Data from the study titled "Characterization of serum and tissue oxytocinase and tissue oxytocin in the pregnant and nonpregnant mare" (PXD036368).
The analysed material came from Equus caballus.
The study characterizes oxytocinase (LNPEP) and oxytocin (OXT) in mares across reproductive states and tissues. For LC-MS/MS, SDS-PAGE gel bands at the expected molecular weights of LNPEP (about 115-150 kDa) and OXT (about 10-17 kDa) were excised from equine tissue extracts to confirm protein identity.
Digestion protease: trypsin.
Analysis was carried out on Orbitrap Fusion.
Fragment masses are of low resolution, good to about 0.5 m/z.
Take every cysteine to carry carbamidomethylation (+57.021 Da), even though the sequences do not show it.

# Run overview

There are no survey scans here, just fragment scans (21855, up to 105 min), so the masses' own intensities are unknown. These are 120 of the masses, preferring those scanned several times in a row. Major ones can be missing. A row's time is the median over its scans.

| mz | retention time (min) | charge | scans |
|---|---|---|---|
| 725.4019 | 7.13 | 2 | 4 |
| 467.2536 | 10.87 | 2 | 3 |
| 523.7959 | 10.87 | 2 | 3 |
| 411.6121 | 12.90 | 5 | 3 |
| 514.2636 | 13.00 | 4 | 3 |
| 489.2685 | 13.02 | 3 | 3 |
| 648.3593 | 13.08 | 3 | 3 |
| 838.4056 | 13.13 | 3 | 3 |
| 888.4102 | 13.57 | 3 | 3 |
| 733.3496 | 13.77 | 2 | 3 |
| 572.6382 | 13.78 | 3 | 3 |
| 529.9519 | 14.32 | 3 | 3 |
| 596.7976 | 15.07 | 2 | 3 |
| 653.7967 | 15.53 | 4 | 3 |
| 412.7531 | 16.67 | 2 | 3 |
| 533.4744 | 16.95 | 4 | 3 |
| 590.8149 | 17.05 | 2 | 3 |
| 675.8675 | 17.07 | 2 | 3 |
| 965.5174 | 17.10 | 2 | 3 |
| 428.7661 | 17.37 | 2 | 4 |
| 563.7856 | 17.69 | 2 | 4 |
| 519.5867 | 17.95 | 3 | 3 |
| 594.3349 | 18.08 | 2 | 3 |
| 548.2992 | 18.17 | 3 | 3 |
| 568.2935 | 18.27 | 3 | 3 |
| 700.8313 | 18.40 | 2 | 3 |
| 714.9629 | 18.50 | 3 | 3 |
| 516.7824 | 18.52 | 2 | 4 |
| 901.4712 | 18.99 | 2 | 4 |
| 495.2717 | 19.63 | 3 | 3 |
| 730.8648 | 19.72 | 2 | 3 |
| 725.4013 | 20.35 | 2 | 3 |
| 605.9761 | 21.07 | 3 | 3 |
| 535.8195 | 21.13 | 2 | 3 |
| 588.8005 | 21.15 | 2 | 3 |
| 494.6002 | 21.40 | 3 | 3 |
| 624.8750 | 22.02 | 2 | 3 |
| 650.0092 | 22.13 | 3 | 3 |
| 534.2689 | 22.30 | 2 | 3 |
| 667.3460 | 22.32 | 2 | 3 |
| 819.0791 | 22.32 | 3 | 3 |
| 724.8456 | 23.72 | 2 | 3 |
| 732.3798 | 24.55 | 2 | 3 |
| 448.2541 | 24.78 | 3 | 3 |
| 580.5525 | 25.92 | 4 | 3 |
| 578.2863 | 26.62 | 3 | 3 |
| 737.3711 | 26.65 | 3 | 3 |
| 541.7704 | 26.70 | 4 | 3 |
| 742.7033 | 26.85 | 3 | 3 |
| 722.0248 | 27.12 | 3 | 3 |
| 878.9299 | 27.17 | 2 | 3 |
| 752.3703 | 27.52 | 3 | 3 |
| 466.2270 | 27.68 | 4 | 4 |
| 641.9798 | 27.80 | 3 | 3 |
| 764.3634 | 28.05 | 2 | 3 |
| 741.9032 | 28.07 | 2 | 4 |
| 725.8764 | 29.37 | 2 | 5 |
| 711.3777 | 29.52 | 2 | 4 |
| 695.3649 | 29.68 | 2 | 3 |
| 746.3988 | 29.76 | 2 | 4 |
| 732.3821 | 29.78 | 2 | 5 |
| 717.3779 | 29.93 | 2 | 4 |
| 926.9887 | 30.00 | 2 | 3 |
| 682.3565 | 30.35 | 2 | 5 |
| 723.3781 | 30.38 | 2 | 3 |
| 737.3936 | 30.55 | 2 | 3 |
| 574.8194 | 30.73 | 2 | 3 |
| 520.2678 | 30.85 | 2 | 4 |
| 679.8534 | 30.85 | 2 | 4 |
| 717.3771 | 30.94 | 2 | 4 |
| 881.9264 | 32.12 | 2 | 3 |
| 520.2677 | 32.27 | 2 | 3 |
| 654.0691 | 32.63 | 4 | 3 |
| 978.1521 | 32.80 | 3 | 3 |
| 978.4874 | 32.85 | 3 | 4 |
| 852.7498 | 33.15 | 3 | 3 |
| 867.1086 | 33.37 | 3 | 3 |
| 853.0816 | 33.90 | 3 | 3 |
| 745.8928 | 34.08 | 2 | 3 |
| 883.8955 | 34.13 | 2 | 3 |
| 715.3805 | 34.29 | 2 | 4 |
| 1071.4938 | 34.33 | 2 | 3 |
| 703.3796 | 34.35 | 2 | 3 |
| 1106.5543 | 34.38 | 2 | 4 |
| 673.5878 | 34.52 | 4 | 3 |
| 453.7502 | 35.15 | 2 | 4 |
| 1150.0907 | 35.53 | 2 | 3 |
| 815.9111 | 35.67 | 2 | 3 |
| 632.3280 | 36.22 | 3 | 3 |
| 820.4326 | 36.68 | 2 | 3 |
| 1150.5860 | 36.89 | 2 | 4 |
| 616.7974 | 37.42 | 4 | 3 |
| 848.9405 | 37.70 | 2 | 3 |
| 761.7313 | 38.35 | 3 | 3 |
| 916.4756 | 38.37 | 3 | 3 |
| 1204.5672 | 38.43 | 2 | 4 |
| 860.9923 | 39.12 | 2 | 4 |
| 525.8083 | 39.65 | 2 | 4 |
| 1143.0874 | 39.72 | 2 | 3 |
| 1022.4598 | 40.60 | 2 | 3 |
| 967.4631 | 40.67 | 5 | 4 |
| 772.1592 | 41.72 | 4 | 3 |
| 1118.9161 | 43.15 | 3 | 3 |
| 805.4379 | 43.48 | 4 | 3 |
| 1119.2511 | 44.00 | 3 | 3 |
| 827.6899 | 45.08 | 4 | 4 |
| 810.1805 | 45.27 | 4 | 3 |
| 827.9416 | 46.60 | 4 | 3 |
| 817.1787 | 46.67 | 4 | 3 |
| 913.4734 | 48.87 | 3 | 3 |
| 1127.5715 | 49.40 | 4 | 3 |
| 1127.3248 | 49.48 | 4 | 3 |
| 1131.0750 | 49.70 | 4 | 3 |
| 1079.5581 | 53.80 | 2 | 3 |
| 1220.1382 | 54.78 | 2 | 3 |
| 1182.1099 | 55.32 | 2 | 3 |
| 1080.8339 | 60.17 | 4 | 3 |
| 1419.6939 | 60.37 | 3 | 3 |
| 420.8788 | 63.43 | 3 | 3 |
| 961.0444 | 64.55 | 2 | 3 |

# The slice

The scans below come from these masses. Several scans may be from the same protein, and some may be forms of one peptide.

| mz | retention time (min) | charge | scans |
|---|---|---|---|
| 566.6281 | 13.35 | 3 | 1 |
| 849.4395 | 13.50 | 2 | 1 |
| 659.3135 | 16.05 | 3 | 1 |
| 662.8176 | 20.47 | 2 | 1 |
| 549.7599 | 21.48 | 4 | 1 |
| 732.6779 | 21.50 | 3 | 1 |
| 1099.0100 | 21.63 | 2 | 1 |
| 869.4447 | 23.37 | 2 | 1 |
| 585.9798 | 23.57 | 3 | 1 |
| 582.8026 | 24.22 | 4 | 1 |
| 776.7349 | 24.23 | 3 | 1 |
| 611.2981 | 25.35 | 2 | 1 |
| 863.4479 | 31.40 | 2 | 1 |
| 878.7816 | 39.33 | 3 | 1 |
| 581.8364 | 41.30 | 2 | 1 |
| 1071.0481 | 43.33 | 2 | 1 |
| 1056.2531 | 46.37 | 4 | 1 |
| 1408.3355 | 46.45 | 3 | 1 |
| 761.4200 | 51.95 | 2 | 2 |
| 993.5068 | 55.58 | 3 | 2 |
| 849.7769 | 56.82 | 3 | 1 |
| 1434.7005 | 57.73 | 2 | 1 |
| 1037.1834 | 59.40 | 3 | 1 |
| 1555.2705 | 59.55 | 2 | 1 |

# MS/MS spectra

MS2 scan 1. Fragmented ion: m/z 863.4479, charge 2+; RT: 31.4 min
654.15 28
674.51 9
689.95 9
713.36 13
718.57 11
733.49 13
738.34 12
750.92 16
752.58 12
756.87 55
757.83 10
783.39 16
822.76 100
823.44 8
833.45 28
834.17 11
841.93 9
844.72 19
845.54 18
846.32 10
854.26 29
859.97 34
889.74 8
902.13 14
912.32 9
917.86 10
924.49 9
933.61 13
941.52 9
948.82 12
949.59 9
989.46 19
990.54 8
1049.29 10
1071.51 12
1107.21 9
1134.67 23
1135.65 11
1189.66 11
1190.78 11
Assignment: EAVHVTVPDTITEWK via the M+1 peak (uncertain, 55%); else CNKHHQSTKM[Oxidation]VLVK (outside chance, 10%); else none of these (outside chance, 35%)
Protein: Alpha-2-macroglobulin like 1 (A2ML1, F6YA47), if the peptide is right
Peak annotations, taking the likeliest candidate: 833.45 b8, 854.26 prec-18^2+, 989.46 y8, 990.54 y8 iso1, 1189.66 y10, 1190.78 y10 iso1

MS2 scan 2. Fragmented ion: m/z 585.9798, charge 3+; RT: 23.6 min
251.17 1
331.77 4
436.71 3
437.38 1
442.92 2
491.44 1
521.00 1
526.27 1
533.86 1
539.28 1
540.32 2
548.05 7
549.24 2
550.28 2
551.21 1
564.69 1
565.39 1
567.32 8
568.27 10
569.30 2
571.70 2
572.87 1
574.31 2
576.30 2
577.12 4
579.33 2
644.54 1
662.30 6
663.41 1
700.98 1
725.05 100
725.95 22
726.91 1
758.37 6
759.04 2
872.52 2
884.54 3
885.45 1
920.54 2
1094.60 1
Assignment: none found

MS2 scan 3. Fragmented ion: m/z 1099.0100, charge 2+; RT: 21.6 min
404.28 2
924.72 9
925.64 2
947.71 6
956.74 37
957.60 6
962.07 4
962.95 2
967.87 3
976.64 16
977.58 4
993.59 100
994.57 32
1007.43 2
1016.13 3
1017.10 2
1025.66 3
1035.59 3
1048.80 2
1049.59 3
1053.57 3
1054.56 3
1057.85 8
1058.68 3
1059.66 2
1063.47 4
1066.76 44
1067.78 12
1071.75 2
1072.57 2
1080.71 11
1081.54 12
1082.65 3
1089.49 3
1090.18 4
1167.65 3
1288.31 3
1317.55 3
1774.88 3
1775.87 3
Assignment: FHHGTNTSM[Oxidation]GGFAYVEISPK via the M+1 peak (uncertain, 50%); else FHHGTN[Deamidated]TSM[Oxidation]GGFAYVEISPK (outside chance, 10%); else none of these (uncertain, 40%)
Protein: Tartrate-resistant acid phosphatase type 5 (ACP5, F6WFF6), if the peptide is right
Peak annotations, taking the likeliest candidate: 404.28 b3-18, 924.72 b17-18^2+ or b17-17^2+, 956.74 y18^2+, 976.64 b18^2+, 1016.13 y19-18^2+, 1035.59 y9-18, 1053.57 y9, 1089.49 prec-18^2+, 1167.65 y11, 1774.88 y17, 1775.87 y17 iso1

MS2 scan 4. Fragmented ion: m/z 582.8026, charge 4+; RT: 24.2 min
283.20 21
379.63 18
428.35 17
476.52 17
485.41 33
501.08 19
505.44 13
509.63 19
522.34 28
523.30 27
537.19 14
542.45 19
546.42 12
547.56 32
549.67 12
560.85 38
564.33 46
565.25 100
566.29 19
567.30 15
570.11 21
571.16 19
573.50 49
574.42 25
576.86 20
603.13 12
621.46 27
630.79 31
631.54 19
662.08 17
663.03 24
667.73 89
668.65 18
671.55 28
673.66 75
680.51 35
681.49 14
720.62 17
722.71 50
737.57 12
Assignment: YFQHLLGKQEDNPHVALYR (secure, 99%)
Protein: Hypoxia up-regulated protein 1 (HYOU1, A0A9L0R567)
Peak annotations: 283.20 a2, 428.35 y7^2+, 522.34 y4, 547.56 y14^3+, 621.46 y5, 630.79 y16^3+, 671.55 y11^2+ or b11-18^2+, 673.66 y17^3+, 680.51 b11^2+, 722.71 y18^3+, 737.57 b12^2+

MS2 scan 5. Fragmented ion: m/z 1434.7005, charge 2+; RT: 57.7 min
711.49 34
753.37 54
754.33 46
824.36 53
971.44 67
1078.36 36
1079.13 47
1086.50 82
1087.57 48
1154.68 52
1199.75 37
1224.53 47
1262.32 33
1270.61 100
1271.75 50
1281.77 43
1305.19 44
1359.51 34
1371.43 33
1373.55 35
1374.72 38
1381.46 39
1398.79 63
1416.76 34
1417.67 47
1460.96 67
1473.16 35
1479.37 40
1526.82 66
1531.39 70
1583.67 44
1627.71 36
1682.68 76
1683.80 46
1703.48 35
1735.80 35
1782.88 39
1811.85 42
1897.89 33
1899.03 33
Assignment: VGGISEADISEQGVQQALDFALSEYNK (probable, 90%)
Protein: Cystatin C (CST3, A0A3Q2I5T2)
Peak annotations: 753.37 y6, 824.36 y7, 971.44 y8, 1086.50 y9, 1087.57 y9 iso1, 1270.61 y11, 1271.75 y11 iso1, 1398.79 y12, 1526.82 y13, 1682.68 y15, 1683.80 y15 iso1, 1782.88 b18, 1897.89 b19, 1899.03 b19 iso1

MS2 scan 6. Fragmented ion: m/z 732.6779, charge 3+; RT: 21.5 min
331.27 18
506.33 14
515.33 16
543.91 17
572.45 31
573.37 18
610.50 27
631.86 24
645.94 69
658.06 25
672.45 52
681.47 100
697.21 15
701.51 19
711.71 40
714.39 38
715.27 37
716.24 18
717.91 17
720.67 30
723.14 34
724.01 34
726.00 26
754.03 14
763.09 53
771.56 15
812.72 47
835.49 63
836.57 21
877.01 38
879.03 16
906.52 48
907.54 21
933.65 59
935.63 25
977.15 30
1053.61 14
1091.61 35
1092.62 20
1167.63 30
Assignment: FHHGTNTSM[Oxidation]GGFAYVEISPK (secure, 99%)
Protein: Tartrate-resistant acid phosphatase type 5 (ACP5, F6WFF6)
Peak annotations: 331.27 y3, 515.33 b9^2+, 543.91 b10^2+, 572.45 b11^2+, 645.94 b12^2+, 658.06 y12^2+, 672.45 y6, 681.47 b13^2+, 701.51 y13^2+, 754.03 b14-18^2+, 763.09 b14^2+, 812.72 b15^2+, 835.49 y7, 836.57 y7 iso1, 877.01 b16^2+, 879.03 y17-18^2+, 906.52 y8, 907.54 y8 iso1, 933.65 b17^2+, 977.15 b18^2+, 1053.61 y9, 1167.63 y11

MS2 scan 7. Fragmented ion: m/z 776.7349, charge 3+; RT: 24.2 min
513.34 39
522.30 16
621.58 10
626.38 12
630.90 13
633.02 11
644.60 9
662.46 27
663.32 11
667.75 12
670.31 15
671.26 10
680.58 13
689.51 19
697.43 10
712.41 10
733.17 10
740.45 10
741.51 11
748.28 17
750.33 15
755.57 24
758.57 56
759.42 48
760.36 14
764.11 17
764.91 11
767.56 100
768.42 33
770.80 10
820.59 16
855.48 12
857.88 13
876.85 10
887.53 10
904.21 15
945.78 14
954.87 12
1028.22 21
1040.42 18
Same neutral mass as scan 4, in a different charge state and at about the same time. Recurring here: that scan's b11^2+, y4 and y5.
Assignment: YFQHLLGKQEDNPHVALYR (secure, 99%)
Protein: Hypoxia up-regulated protein 1 (HYOU1, A0A9L0R567)
Peak annotations: 522.30 y4, 621.58 y5, 680.58 b11^2+, 689.51 b5, 741.51 y6-17, 758.57 y6, 764.11 y13^2+, 820.59 y14^2+, 855.48 y7, 904.21 b15^2+, 945.78 y16^2+

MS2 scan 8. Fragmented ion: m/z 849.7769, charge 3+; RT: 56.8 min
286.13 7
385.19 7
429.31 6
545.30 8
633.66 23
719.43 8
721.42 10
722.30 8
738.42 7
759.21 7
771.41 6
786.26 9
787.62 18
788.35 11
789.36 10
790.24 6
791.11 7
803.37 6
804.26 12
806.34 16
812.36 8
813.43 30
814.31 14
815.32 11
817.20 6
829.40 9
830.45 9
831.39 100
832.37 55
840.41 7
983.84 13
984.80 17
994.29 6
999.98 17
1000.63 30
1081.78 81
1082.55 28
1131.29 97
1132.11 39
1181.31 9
Assignment: DAVVYPILVEFTREVEEEPGVR via the M+1 peak (favoured, 75%); else none of these (outside chance, 25%)
Protein: Hypoxia up-regulated protein 1 (HYOU1, A0A9L0R567), if the peptide is right
Peak annotations: 286.13 b3, 385.19 b4, 721.42 y18^3+, 787.62 y20^3+, 817.20 b14^2+, 829.40 y14-18^2+, 999.98 y17^2+, 1081.78 y18^2+, 1131.29 y19^2+

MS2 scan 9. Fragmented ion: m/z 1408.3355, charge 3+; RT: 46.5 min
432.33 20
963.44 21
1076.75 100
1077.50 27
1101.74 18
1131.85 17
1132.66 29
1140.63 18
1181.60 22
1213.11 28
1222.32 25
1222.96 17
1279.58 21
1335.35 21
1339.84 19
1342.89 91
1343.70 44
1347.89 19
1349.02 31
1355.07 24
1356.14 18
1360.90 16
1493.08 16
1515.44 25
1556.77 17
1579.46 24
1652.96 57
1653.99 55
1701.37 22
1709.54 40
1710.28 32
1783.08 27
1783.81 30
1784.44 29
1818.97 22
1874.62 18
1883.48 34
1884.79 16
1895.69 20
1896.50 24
Assignment: AANSLEAFIFETQDKLYQPEYQEVSTEEQREDISGR via the M+2 peak (uncertain, 45%); else AANSLEAFIFETQ[Deamidated]DKLYQPEYQEVSTEEQREDISGR via the M+1 peak (outside chance, 20%); else AANSLEAFIFETQDKLYQ[Deamidated]PEYQEVSTEEQREDISGR via the M+1 peak (outside chance, 15%); else none of these (outside chance, 20%)
Protein: Hypoxia up-regulated protein 1 (HYOU1, A0A9L0R567), if the peptide is right
Peak annotations, taking the likeliest candidate: 432.33 y4, 963.44 y16^2+, 1076.75 y18^2+, 1140.63 y19^2+, 1222.32 y20^2+, 1342.89 y22^2+, 1579.46 y26^2+, 1652.96 y27^2+, 1709.54 y28^2+, 1783.08 y29^2+, 1895.69 b32^2+

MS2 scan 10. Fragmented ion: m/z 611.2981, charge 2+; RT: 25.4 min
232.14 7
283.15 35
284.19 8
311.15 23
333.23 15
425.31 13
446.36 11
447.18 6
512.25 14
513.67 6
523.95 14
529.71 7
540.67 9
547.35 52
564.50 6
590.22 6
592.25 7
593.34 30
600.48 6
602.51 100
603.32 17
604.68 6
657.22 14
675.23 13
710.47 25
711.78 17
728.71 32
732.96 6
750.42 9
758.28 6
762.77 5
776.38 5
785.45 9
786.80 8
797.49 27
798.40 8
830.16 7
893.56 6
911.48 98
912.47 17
Assignment: YFNSYTLTGR (secure, 99%)
Protein: ATP synthase membrane subunit k (A0A9L0SKE8)
Peak annotations: 232.14 y2, 283.15 a2, 311.15 b2, 333.23 y3, 425.31 b3, 446.36 y4, 512.25 b4, 529.71 y9^2+, 547.35 y5, 602.51 prec-18^2+, 657.22 b5-18, 675.23 b5, 710.47 y6, 758.28 b6-18, 776.38 b6, 797.49 y7, 798.40 y7 iso1, 893.56 y8-18, 911.48 y8, 912.47 y8 iso1

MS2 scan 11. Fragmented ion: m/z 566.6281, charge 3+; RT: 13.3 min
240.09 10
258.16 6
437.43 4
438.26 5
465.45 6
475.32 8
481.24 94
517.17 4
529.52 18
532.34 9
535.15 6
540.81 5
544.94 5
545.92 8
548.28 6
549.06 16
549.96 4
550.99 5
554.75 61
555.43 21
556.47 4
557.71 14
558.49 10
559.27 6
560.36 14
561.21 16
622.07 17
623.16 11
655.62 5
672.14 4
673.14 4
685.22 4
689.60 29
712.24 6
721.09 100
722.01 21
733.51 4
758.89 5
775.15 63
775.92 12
Assignment: EQPTGQKPTLKNDEL (probable, 90%)
Protein: Hypoxia up-regulated protein 1 (HYOU1, A0A9L0R567)
Peak annotations: 240.09 b2-18, 258.16 b2, 438.26 b4-18, 465.45 y8^2+, 481.24 y13^3+, 529.52 y9^2+, 540.81 b10^2+, 622.07 y11^2+, 721.09 y13^2+, 775.15 b14-18^2+

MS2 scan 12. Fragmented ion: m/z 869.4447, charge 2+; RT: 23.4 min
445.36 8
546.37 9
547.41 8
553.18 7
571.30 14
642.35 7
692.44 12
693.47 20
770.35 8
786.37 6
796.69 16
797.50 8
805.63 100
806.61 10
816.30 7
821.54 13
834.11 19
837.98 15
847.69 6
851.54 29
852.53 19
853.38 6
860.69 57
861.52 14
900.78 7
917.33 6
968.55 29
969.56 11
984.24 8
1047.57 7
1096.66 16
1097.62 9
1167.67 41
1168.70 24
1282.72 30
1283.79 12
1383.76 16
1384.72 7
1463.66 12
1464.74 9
Assignment: AGPETDAQFQFTGIKK (secure, 99%)
Protein: ATP synthase membrane subunit k (A0A9L0SKE8)
Peak annotations: 445.36 y4, 546.37 y5, 553.18 b6-18, 571.30 b6, 642.35 b7, 692.44 y12^2+, 693.47 y6, 770.35 b8, 796.69 b15^2+ or y14-18^2+, 805.63 y14^2+, 821.54 y7, 834.11 y15^2+, 860.69 prec-18^2+, 917.33 b9, 968.55 y8, 969.56 y8 iso1, 1096.66 y9, 1097.62 y9 iso1, 1167.67 y10, 1168.70 y10 iso1, 1282.72 y11, 1283.79 y11 iso1, 1383.76 y12, 1384.72 y12 iso1, 1463.66 b14, 1464.74 b14 iso1

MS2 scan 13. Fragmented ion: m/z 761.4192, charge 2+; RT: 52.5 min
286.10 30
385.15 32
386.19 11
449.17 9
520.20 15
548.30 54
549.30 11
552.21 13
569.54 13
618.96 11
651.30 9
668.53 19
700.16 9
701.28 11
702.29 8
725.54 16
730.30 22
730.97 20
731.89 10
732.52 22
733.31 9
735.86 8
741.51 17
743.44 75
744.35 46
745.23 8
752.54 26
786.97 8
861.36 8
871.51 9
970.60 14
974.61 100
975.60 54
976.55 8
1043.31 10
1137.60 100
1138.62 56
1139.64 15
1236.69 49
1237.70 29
Assignment: DAVVYPILVEFTR (secure, 99%)
Protein: Hypoxia up-regulated protein 1 (HYOU1, A0A9L0R567)
Peak annotations: 286.10 b3, 385.15 b4, 386.19 b4 iso1, 520.20 a5, 548.30 b5, 549.30 b5 iso1, 552.21 y4, 569.54 y9^2+, 618.96 y10^2+, 651.30 y5, 668.53 y11^2+, 752.54 prec-18^2+, 871.51 b8, 970.60 b9, 974.61 y8, 975.60 y8 iso1, 1137.60 y9, 1138.62 y9 iso1, 1236.69 y10, 1237.70 y10 iso1

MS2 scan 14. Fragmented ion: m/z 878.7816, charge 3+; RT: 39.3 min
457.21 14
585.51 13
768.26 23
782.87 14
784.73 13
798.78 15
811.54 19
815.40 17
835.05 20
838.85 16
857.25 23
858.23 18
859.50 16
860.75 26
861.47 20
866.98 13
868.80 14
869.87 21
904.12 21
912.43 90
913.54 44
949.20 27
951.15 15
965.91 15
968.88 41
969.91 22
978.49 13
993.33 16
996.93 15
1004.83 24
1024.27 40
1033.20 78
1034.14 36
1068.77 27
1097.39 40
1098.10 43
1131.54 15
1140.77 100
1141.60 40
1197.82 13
Assignment: LGALSGAGALGLATYGAHGAQFPDAYGK (probable, 90%)
Protein: Transmembrane protein 256 (TMEM256, A0A9L0QZ29)
Peak annotations: 798.78 y25^3+, 811.54 b10, 912.43 y18^2+, 968.88 y19^2+, 978.49 y9-18, 993.33 b22^2+, 1004.83 y20^2+, 1033.20 y21^2+, 1068.77 y22^2+, 1097.39 y23^2+, 1140.77 y24^2+

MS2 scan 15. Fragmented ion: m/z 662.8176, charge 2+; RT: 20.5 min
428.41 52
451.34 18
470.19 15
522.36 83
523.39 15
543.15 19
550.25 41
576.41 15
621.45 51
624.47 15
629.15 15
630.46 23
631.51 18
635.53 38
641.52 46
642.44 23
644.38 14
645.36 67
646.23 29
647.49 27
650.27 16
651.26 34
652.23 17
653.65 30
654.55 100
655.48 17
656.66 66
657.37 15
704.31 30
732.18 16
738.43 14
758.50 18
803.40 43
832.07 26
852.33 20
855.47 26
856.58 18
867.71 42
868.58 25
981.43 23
Compared with scan 4, this peptide measures about 1003.56 Da lighter. Recurring here: that scan's y4, y5 and y7^2+.
Assignment: [Gln->pyro-Glu]-QEDNPHVALYR (secure, 99%)
Protein: Hypoxia up-regulated protein 1 (HYOU1, A0A9L0R567)
Peak annotations: 428.41 y7^2+, 451.34 y3, 470.19 b4, 522.36 y4, 523.39 y4 iso1, 550.25 b5-17, 621.45 y5, 704.31 b6, 758.50 y6, 803.40 b7, 855.47 y7, 856.58 y7 iso1

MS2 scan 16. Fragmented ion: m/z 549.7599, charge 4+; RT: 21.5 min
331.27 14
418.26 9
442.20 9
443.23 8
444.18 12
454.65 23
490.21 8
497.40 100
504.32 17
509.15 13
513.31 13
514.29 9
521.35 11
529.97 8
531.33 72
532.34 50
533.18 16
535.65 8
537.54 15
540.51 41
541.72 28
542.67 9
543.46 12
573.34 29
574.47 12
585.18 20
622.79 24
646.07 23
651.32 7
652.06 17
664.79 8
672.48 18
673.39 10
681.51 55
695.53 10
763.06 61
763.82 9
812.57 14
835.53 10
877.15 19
Same neutral mass as scan 6, at another charge and at about the same time. Recurring here: scan 6's b12^2+, b13^2+, b14^2+, b15^2+, b16^2+, y3, y6 and y7.
Assignment: FHHGTNTSM[Oxidation]GGFAYVEISPK (probable, 90%)
Protein: Tartrate-resistant acid phosphatase type 5 (ACP5, F6WFF6)
Peak annotations: 331.27 y3, 444.18 y4, 509.15 b14^3+, 573.34 y5, 574.47 y5 iso1, 585.18 b16^3+, 646.07 b12^2+, 672.48 y6, 673.39 y6 iso1, 681.51 b13^2+, 763.06 b14^2+, 812.57 b15^2+, 835.53 y7, 877.15 b16^2+

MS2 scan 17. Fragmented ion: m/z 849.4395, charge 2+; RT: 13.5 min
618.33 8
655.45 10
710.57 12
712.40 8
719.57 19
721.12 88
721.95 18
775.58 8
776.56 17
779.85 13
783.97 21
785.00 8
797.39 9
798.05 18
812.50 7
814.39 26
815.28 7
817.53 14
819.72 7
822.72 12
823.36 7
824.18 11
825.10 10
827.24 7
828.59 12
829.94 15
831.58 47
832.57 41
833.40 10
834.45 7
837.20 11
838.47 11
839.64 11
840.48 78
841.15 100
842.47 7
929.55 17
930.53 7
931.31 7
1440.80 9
Assignment: EQPTGQKPTLKNDEL (secure, 99%)
Protein: Hypoxia up-regulated protein 1 (HYOU1, A0A9L0R567)
Peak annotations: 618.33 y5, 719.57 b13^2+, 721.12 y13^2+, 783.97 b14^2+, 814.39 y7-18, 815.28 y7-18 iso1, 838.47 a8, 840.48 prec-18^2+, 929.55 y8, 930.53 y8 iso1, 1440.80 y13

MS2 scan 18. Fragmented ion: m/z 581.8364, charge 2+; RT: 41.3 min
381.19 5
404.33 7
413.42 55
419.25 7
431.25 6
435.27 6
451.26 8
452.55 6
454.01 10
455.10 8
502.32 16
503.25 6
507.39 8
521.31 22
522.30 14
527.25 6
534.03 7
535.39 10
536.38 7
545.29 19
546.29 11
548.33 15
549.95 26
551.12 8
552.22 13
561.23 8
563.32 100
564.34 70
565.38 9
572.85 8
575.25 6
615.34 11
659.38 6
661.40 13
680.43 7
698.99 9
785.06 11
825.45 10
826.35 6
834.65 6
Assignment: [Gln->pyro-Glu]-QLLPLLAM[Oxidation]HK (secure, 99%)
Protein: Tartrate-resistant acid phosphatase type 5 (ACP5, F6WFF6)
Peak annotations: 413.42 y7^2+, 431.25 y3, 435.27 b4, 502.32 y4, 503.25 y4 iso1, 548.33 b5, 572.85 prec-18^2+, 615.34 y5, 661.40 b6, 825.45 y7, 826.35 y7 iso1

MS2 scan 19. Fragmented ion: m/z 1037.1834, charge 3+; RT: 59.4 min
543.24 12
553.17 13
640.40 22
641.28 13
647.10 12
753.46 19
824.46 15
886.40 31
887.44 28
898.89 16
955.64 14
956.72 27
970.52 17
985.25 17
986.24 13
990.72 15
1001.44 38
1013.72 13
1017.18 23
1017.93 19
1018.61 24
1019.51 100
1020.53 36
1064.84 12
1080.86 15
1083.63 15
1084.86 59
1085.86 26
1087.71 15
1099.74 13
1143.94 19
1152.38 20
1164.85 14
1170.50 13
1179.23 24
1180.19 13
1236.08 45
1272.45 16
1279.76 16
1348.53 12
Assignment: QLVGGISEADISEQGVQQALDFALSEYNK (probable, 90%)
Protein: Cystatin C (CST3, A0A3Q2I5T2)
Peak annotations: 553.17 y4, 640.40 y5, 753.46 y6, 824.46 y7, 970.52 b10 or y17^2+, 1083.63 b11, 1143.94 b22^2+, 1170.50 b12 or b23-18^2+, 1179.23 b23^2+, 1236.08 b24^2+

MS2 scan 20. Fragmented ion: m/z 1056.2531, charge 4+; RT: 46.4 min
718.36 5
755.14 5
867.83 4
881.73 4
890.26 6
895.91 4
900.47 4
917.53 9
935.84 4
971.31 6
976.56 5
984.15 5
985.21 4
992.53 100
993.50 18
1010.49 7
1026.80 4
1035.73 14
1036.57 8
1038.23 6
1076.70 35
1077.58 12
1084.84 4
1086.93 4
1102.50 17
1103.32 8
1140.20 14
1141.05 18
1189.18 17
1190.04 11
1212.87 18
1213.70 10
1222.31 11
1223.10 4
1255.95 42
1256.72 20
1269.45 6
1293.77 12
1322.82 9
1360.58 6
Assignment: AANSLEAFIFETQDKLYQPEYQEVSTEEQREDISGR via the M+1 peak (probable, 90%)
Protein: Hypoxia up-regulated protein 1 (HYOU1, A0A9L0R567)
Peak annotations: 900.47 b9-17, 917.53 b9, 1035.73 b18^2+, 1076.70 y18^2+, 1102.50 y27^3+, 1189.18 y29^3+, 1222.31 y20^2+, 1255.95 y31^3+

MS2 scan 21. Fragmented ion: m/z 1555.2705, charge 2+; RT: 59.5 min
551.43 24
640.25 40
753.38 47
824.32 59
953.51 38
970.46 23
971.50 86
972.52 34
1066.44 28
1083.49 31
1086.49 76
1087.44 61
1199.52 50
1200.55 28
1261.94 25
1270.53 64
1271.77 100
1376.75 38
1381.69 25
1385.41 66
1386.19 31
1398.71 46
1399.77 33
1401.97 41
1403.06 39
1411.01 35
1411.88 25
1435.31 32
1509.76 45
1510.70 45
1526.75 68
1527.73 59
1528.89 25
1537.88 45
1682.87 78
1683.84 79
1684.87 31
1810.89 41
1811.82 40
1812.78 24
The same neutral mass as scan 19, in a different charge state and at about the same time. Shared peaks include scan 19's b11, y5, y6 and y7.
Assignment: QLVGGISEADISEQGVQQALDFALSEYNK (secure, 99%)
Protein: Cystatin C (CST3, A0A3Q2I5T2)
Peak annotations: 551.43 b6-17, 640.25 y5, 753.38 y6, 824.32 y7, 953.51 b10-17 or y8-18, 970.46 b10, 971.50 y8, 972.52 y8 iso1, 1066.44 b11-17, 1083.49 b11, 1086.49 y9, 1087.44 y9 iso1, 1199.52 y10, 1200.55 y10 iso1, 1270.53 y11, 1271.77 y23^2+, 1381.69 y12-17, 1385.41 y26^2+, 1398.71 y12, 1399.77 y12 iso1, 1526.75 y13, 1527.73 y13 iso1, 1682.87 y15, 1683.84 y15 iso1, 1810.89 y16, 1811.82 y16 iso1

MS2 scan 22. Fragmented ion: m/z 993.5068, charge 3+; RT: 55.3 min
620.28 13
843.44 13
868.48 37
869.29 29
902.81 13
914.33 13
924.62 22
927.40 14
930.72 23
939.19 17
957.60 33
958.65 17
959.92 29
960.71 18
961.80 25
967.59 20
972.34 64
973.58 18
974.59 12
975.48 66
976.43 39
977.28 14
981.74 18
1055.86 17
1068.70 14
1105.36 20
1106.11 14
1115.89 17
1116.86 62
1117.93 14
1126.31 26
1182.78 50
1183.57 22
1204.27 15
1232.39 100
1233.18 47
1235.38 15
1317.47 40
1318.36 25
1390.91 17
Assignment: TPM[Oxidation]GIVLDALEQQEENINKLTDYISK (probable, 90%)
Protein: PRA1 family protein (ARL6IP5, K9KB55)
Peak annotations: 843.44 b8, 914.33 b9, 959.92 y25^3+, 967.59 y8, 1068.70 y18^2+, 1126.31 y19^2+, 1182.78 y20^2+, 1232.39 y21^2+, 1235.38 b22^2+, 1317.47 y23^2+, 1390.91 y24^2+

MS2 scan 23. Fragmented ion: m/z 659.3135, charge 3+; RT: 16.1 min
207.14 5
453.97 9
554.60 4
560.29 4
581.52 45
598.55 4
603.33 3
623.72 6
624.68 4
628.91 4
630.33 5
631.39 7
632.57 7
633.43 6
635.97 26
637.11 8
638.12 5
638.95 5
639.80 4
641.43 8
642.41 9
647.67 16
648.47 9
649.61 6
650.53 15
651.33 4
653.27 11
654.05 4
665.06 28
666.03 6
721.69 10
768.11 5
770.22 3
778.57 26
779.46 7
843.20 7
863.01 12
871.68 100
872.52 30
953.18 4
Assignment: AYGENIGYSDKDRFQGR (secure, 99%)
Protein: Sodium/potassium-transporting ATPase subunit beta (ATP1B1, F6PN44)
Peak annotations: 207.14 a2, 453.97 y7^2+, 581.52 y15^3+, 630.33 b6-18, 635.97 y16^3+ or y10^2+, 653.27 prec-18^3+, 665.06 y11^2+, 721.69 y12^2+, 778.57 y13^2+ or y6, 843.20 y14^2+, 871.68 y15^2+, 953.18 y16^2+

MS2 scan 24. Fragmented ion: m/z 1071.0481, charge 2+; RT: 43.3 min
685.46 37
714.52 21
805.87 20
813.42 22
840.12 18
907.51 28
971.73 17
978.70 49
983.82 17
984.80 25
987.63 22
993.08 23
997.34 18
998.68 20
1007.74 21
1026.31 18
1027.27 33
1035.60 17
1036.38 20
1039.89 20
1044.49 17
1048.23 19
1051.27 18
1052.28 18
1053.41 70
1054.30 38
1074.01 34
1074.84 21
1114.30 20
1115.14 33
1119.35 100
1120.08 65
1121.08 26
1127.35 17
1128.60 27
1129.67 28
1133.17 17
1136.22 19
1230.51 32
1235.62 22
Assignment: NAYGGFSSTQDTVVALQALAK (probable, 90%)
Protein: Alpha-2-macroglobulin like 1 (A2ML1, F6YA47)
Peak annotations: 714.52 y7, 813.42 y8, 840.12 y16^2+, 978.70 y19^2+, 1128.60 y11 or b11

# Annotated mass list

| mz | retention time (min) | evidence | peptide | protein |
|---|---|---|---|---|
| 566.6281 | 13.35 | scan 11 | EQPTGQKPTLKNDEL | HYOU1 |
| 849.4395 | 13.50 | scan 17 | EQPTGQKPTLKNDEL | HYOU1 |
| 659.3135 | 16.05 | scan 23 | AYGENIGYSDKDRFQGR | ATP1B1 |
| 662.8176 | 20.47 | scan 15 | [Gln->pyro-Glu]-QEDNPHVALYR | HYOU1 |
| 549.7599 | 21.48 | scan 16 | FHHGTNTSM[Oxidation]GGFAYVEISPK | ACP5 |
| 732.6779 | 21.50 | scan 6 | FHHGTNTSM[Oxidation]GGFAYVEISPK | ACP5 |
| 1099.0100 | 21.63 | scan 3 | FHHGTNTSM[Oxidation]GGFAYVEISPK via the M+1 peak (uncertain) | ACP5, if the peptide is right |
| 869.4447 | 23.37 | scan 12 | AGPETDAQFQFTGIKK | ATP synthase membrane subunit k (A0A9L0SKE8) |
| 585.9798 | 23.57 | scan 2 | unassigned | - |
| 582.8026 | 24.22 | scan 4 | YFQHLLGKQEDNPHVALYR | HYOU1 |
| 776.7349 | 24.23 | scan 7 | YFQHLLGKQEDNPHVALYR | HYOU1 |
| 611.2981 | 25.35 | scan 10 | YFNSYTLTGR | ATP synthase membrane subunit k (A0A9L0SKE8) |
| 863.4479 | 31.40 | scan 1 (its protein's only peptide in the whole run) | EAVHVTVPDTITEWK via the M+1 peak (uncertain) | A2ML1, if the peptide is right (rests on one peptide) |
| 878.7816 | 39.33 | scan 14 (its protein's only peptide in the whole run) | LGALSGAGALGLATYGAHGAQFPDAYGK | TMEM256 (rests on one peptide) |
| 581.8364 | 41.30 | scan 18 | [Gln->pyro-Glu]-QLLPLLAM[Oxidation]HK | ACP5 |
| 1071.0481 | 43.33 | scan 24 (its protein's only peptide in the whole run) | NAYGGFSSTQDTVVALQALAK | A2ML1 (rests on one peptide) |
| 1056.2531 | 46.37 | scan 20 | AANSLEAFIFETQDKLYQPEYQEVSTEEQREDISGR via the M+1 peak | HYOU1 |
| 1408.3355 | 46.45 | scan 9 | AANSLEAFIFETQDKLYQPEYQEVSTEEQREDISGR via the M+2 peak (only a guess) | HYOU1, if the peptide is right |
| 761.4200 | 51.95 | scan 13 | DAVVYPILVEFTR | HYOU1 |
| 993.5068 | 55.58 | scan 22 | TPM[Oxidation]GIVLDALEQQEENINKLTDYISK | ARL6IP5 |
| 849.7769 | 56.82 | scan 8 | DAVVYPILVEFTREVEEEPGVR via the M+1 peak (uncertain) | HYOU1, if the peptide is right |
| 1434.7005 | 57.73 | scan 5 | VGGISEADISEQGVQQALDFALSEYNK | CST3 |
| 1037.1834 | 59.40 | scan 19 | QLVGGISEADISEQGVQQALDFALSEYNK | CST3 |
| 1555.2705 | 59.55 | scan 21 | QLVGGISEADISEQGVQQALDFALSEYNK | CST3 |

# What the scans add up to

- Scans 4, 7, 11, 13, 15, 17 and 20: 5 peptides of Hypoxia up-regulated protein 1 (HYOU1, A0A9L0R567). These scans cover residues 108-126, 448-460, 748-783 and 993-1007 of its 1007 residues. Scans 8 and 9 may belong here too.
- Scans 5, 19 and 21: 2 peptides of Cystatin C (CST3, A0A3Q2I5T2). These scans cover residues 33-61 of its 142 residues.
- Scans 6, 16 and 18: 2 peptides of Tartrate-resistant acid phosphatase type 5 (ACP5, F6WFF6). These scans cover residues 223-232 and 281-300 of its 335 residues. Scan 3 may belong here too.
- Scans 10 and 12: 2 peptides of ATP synthase membrane subunit k (A0A9L0SKE8). These scans cover residues 91-116 of its 147 residues.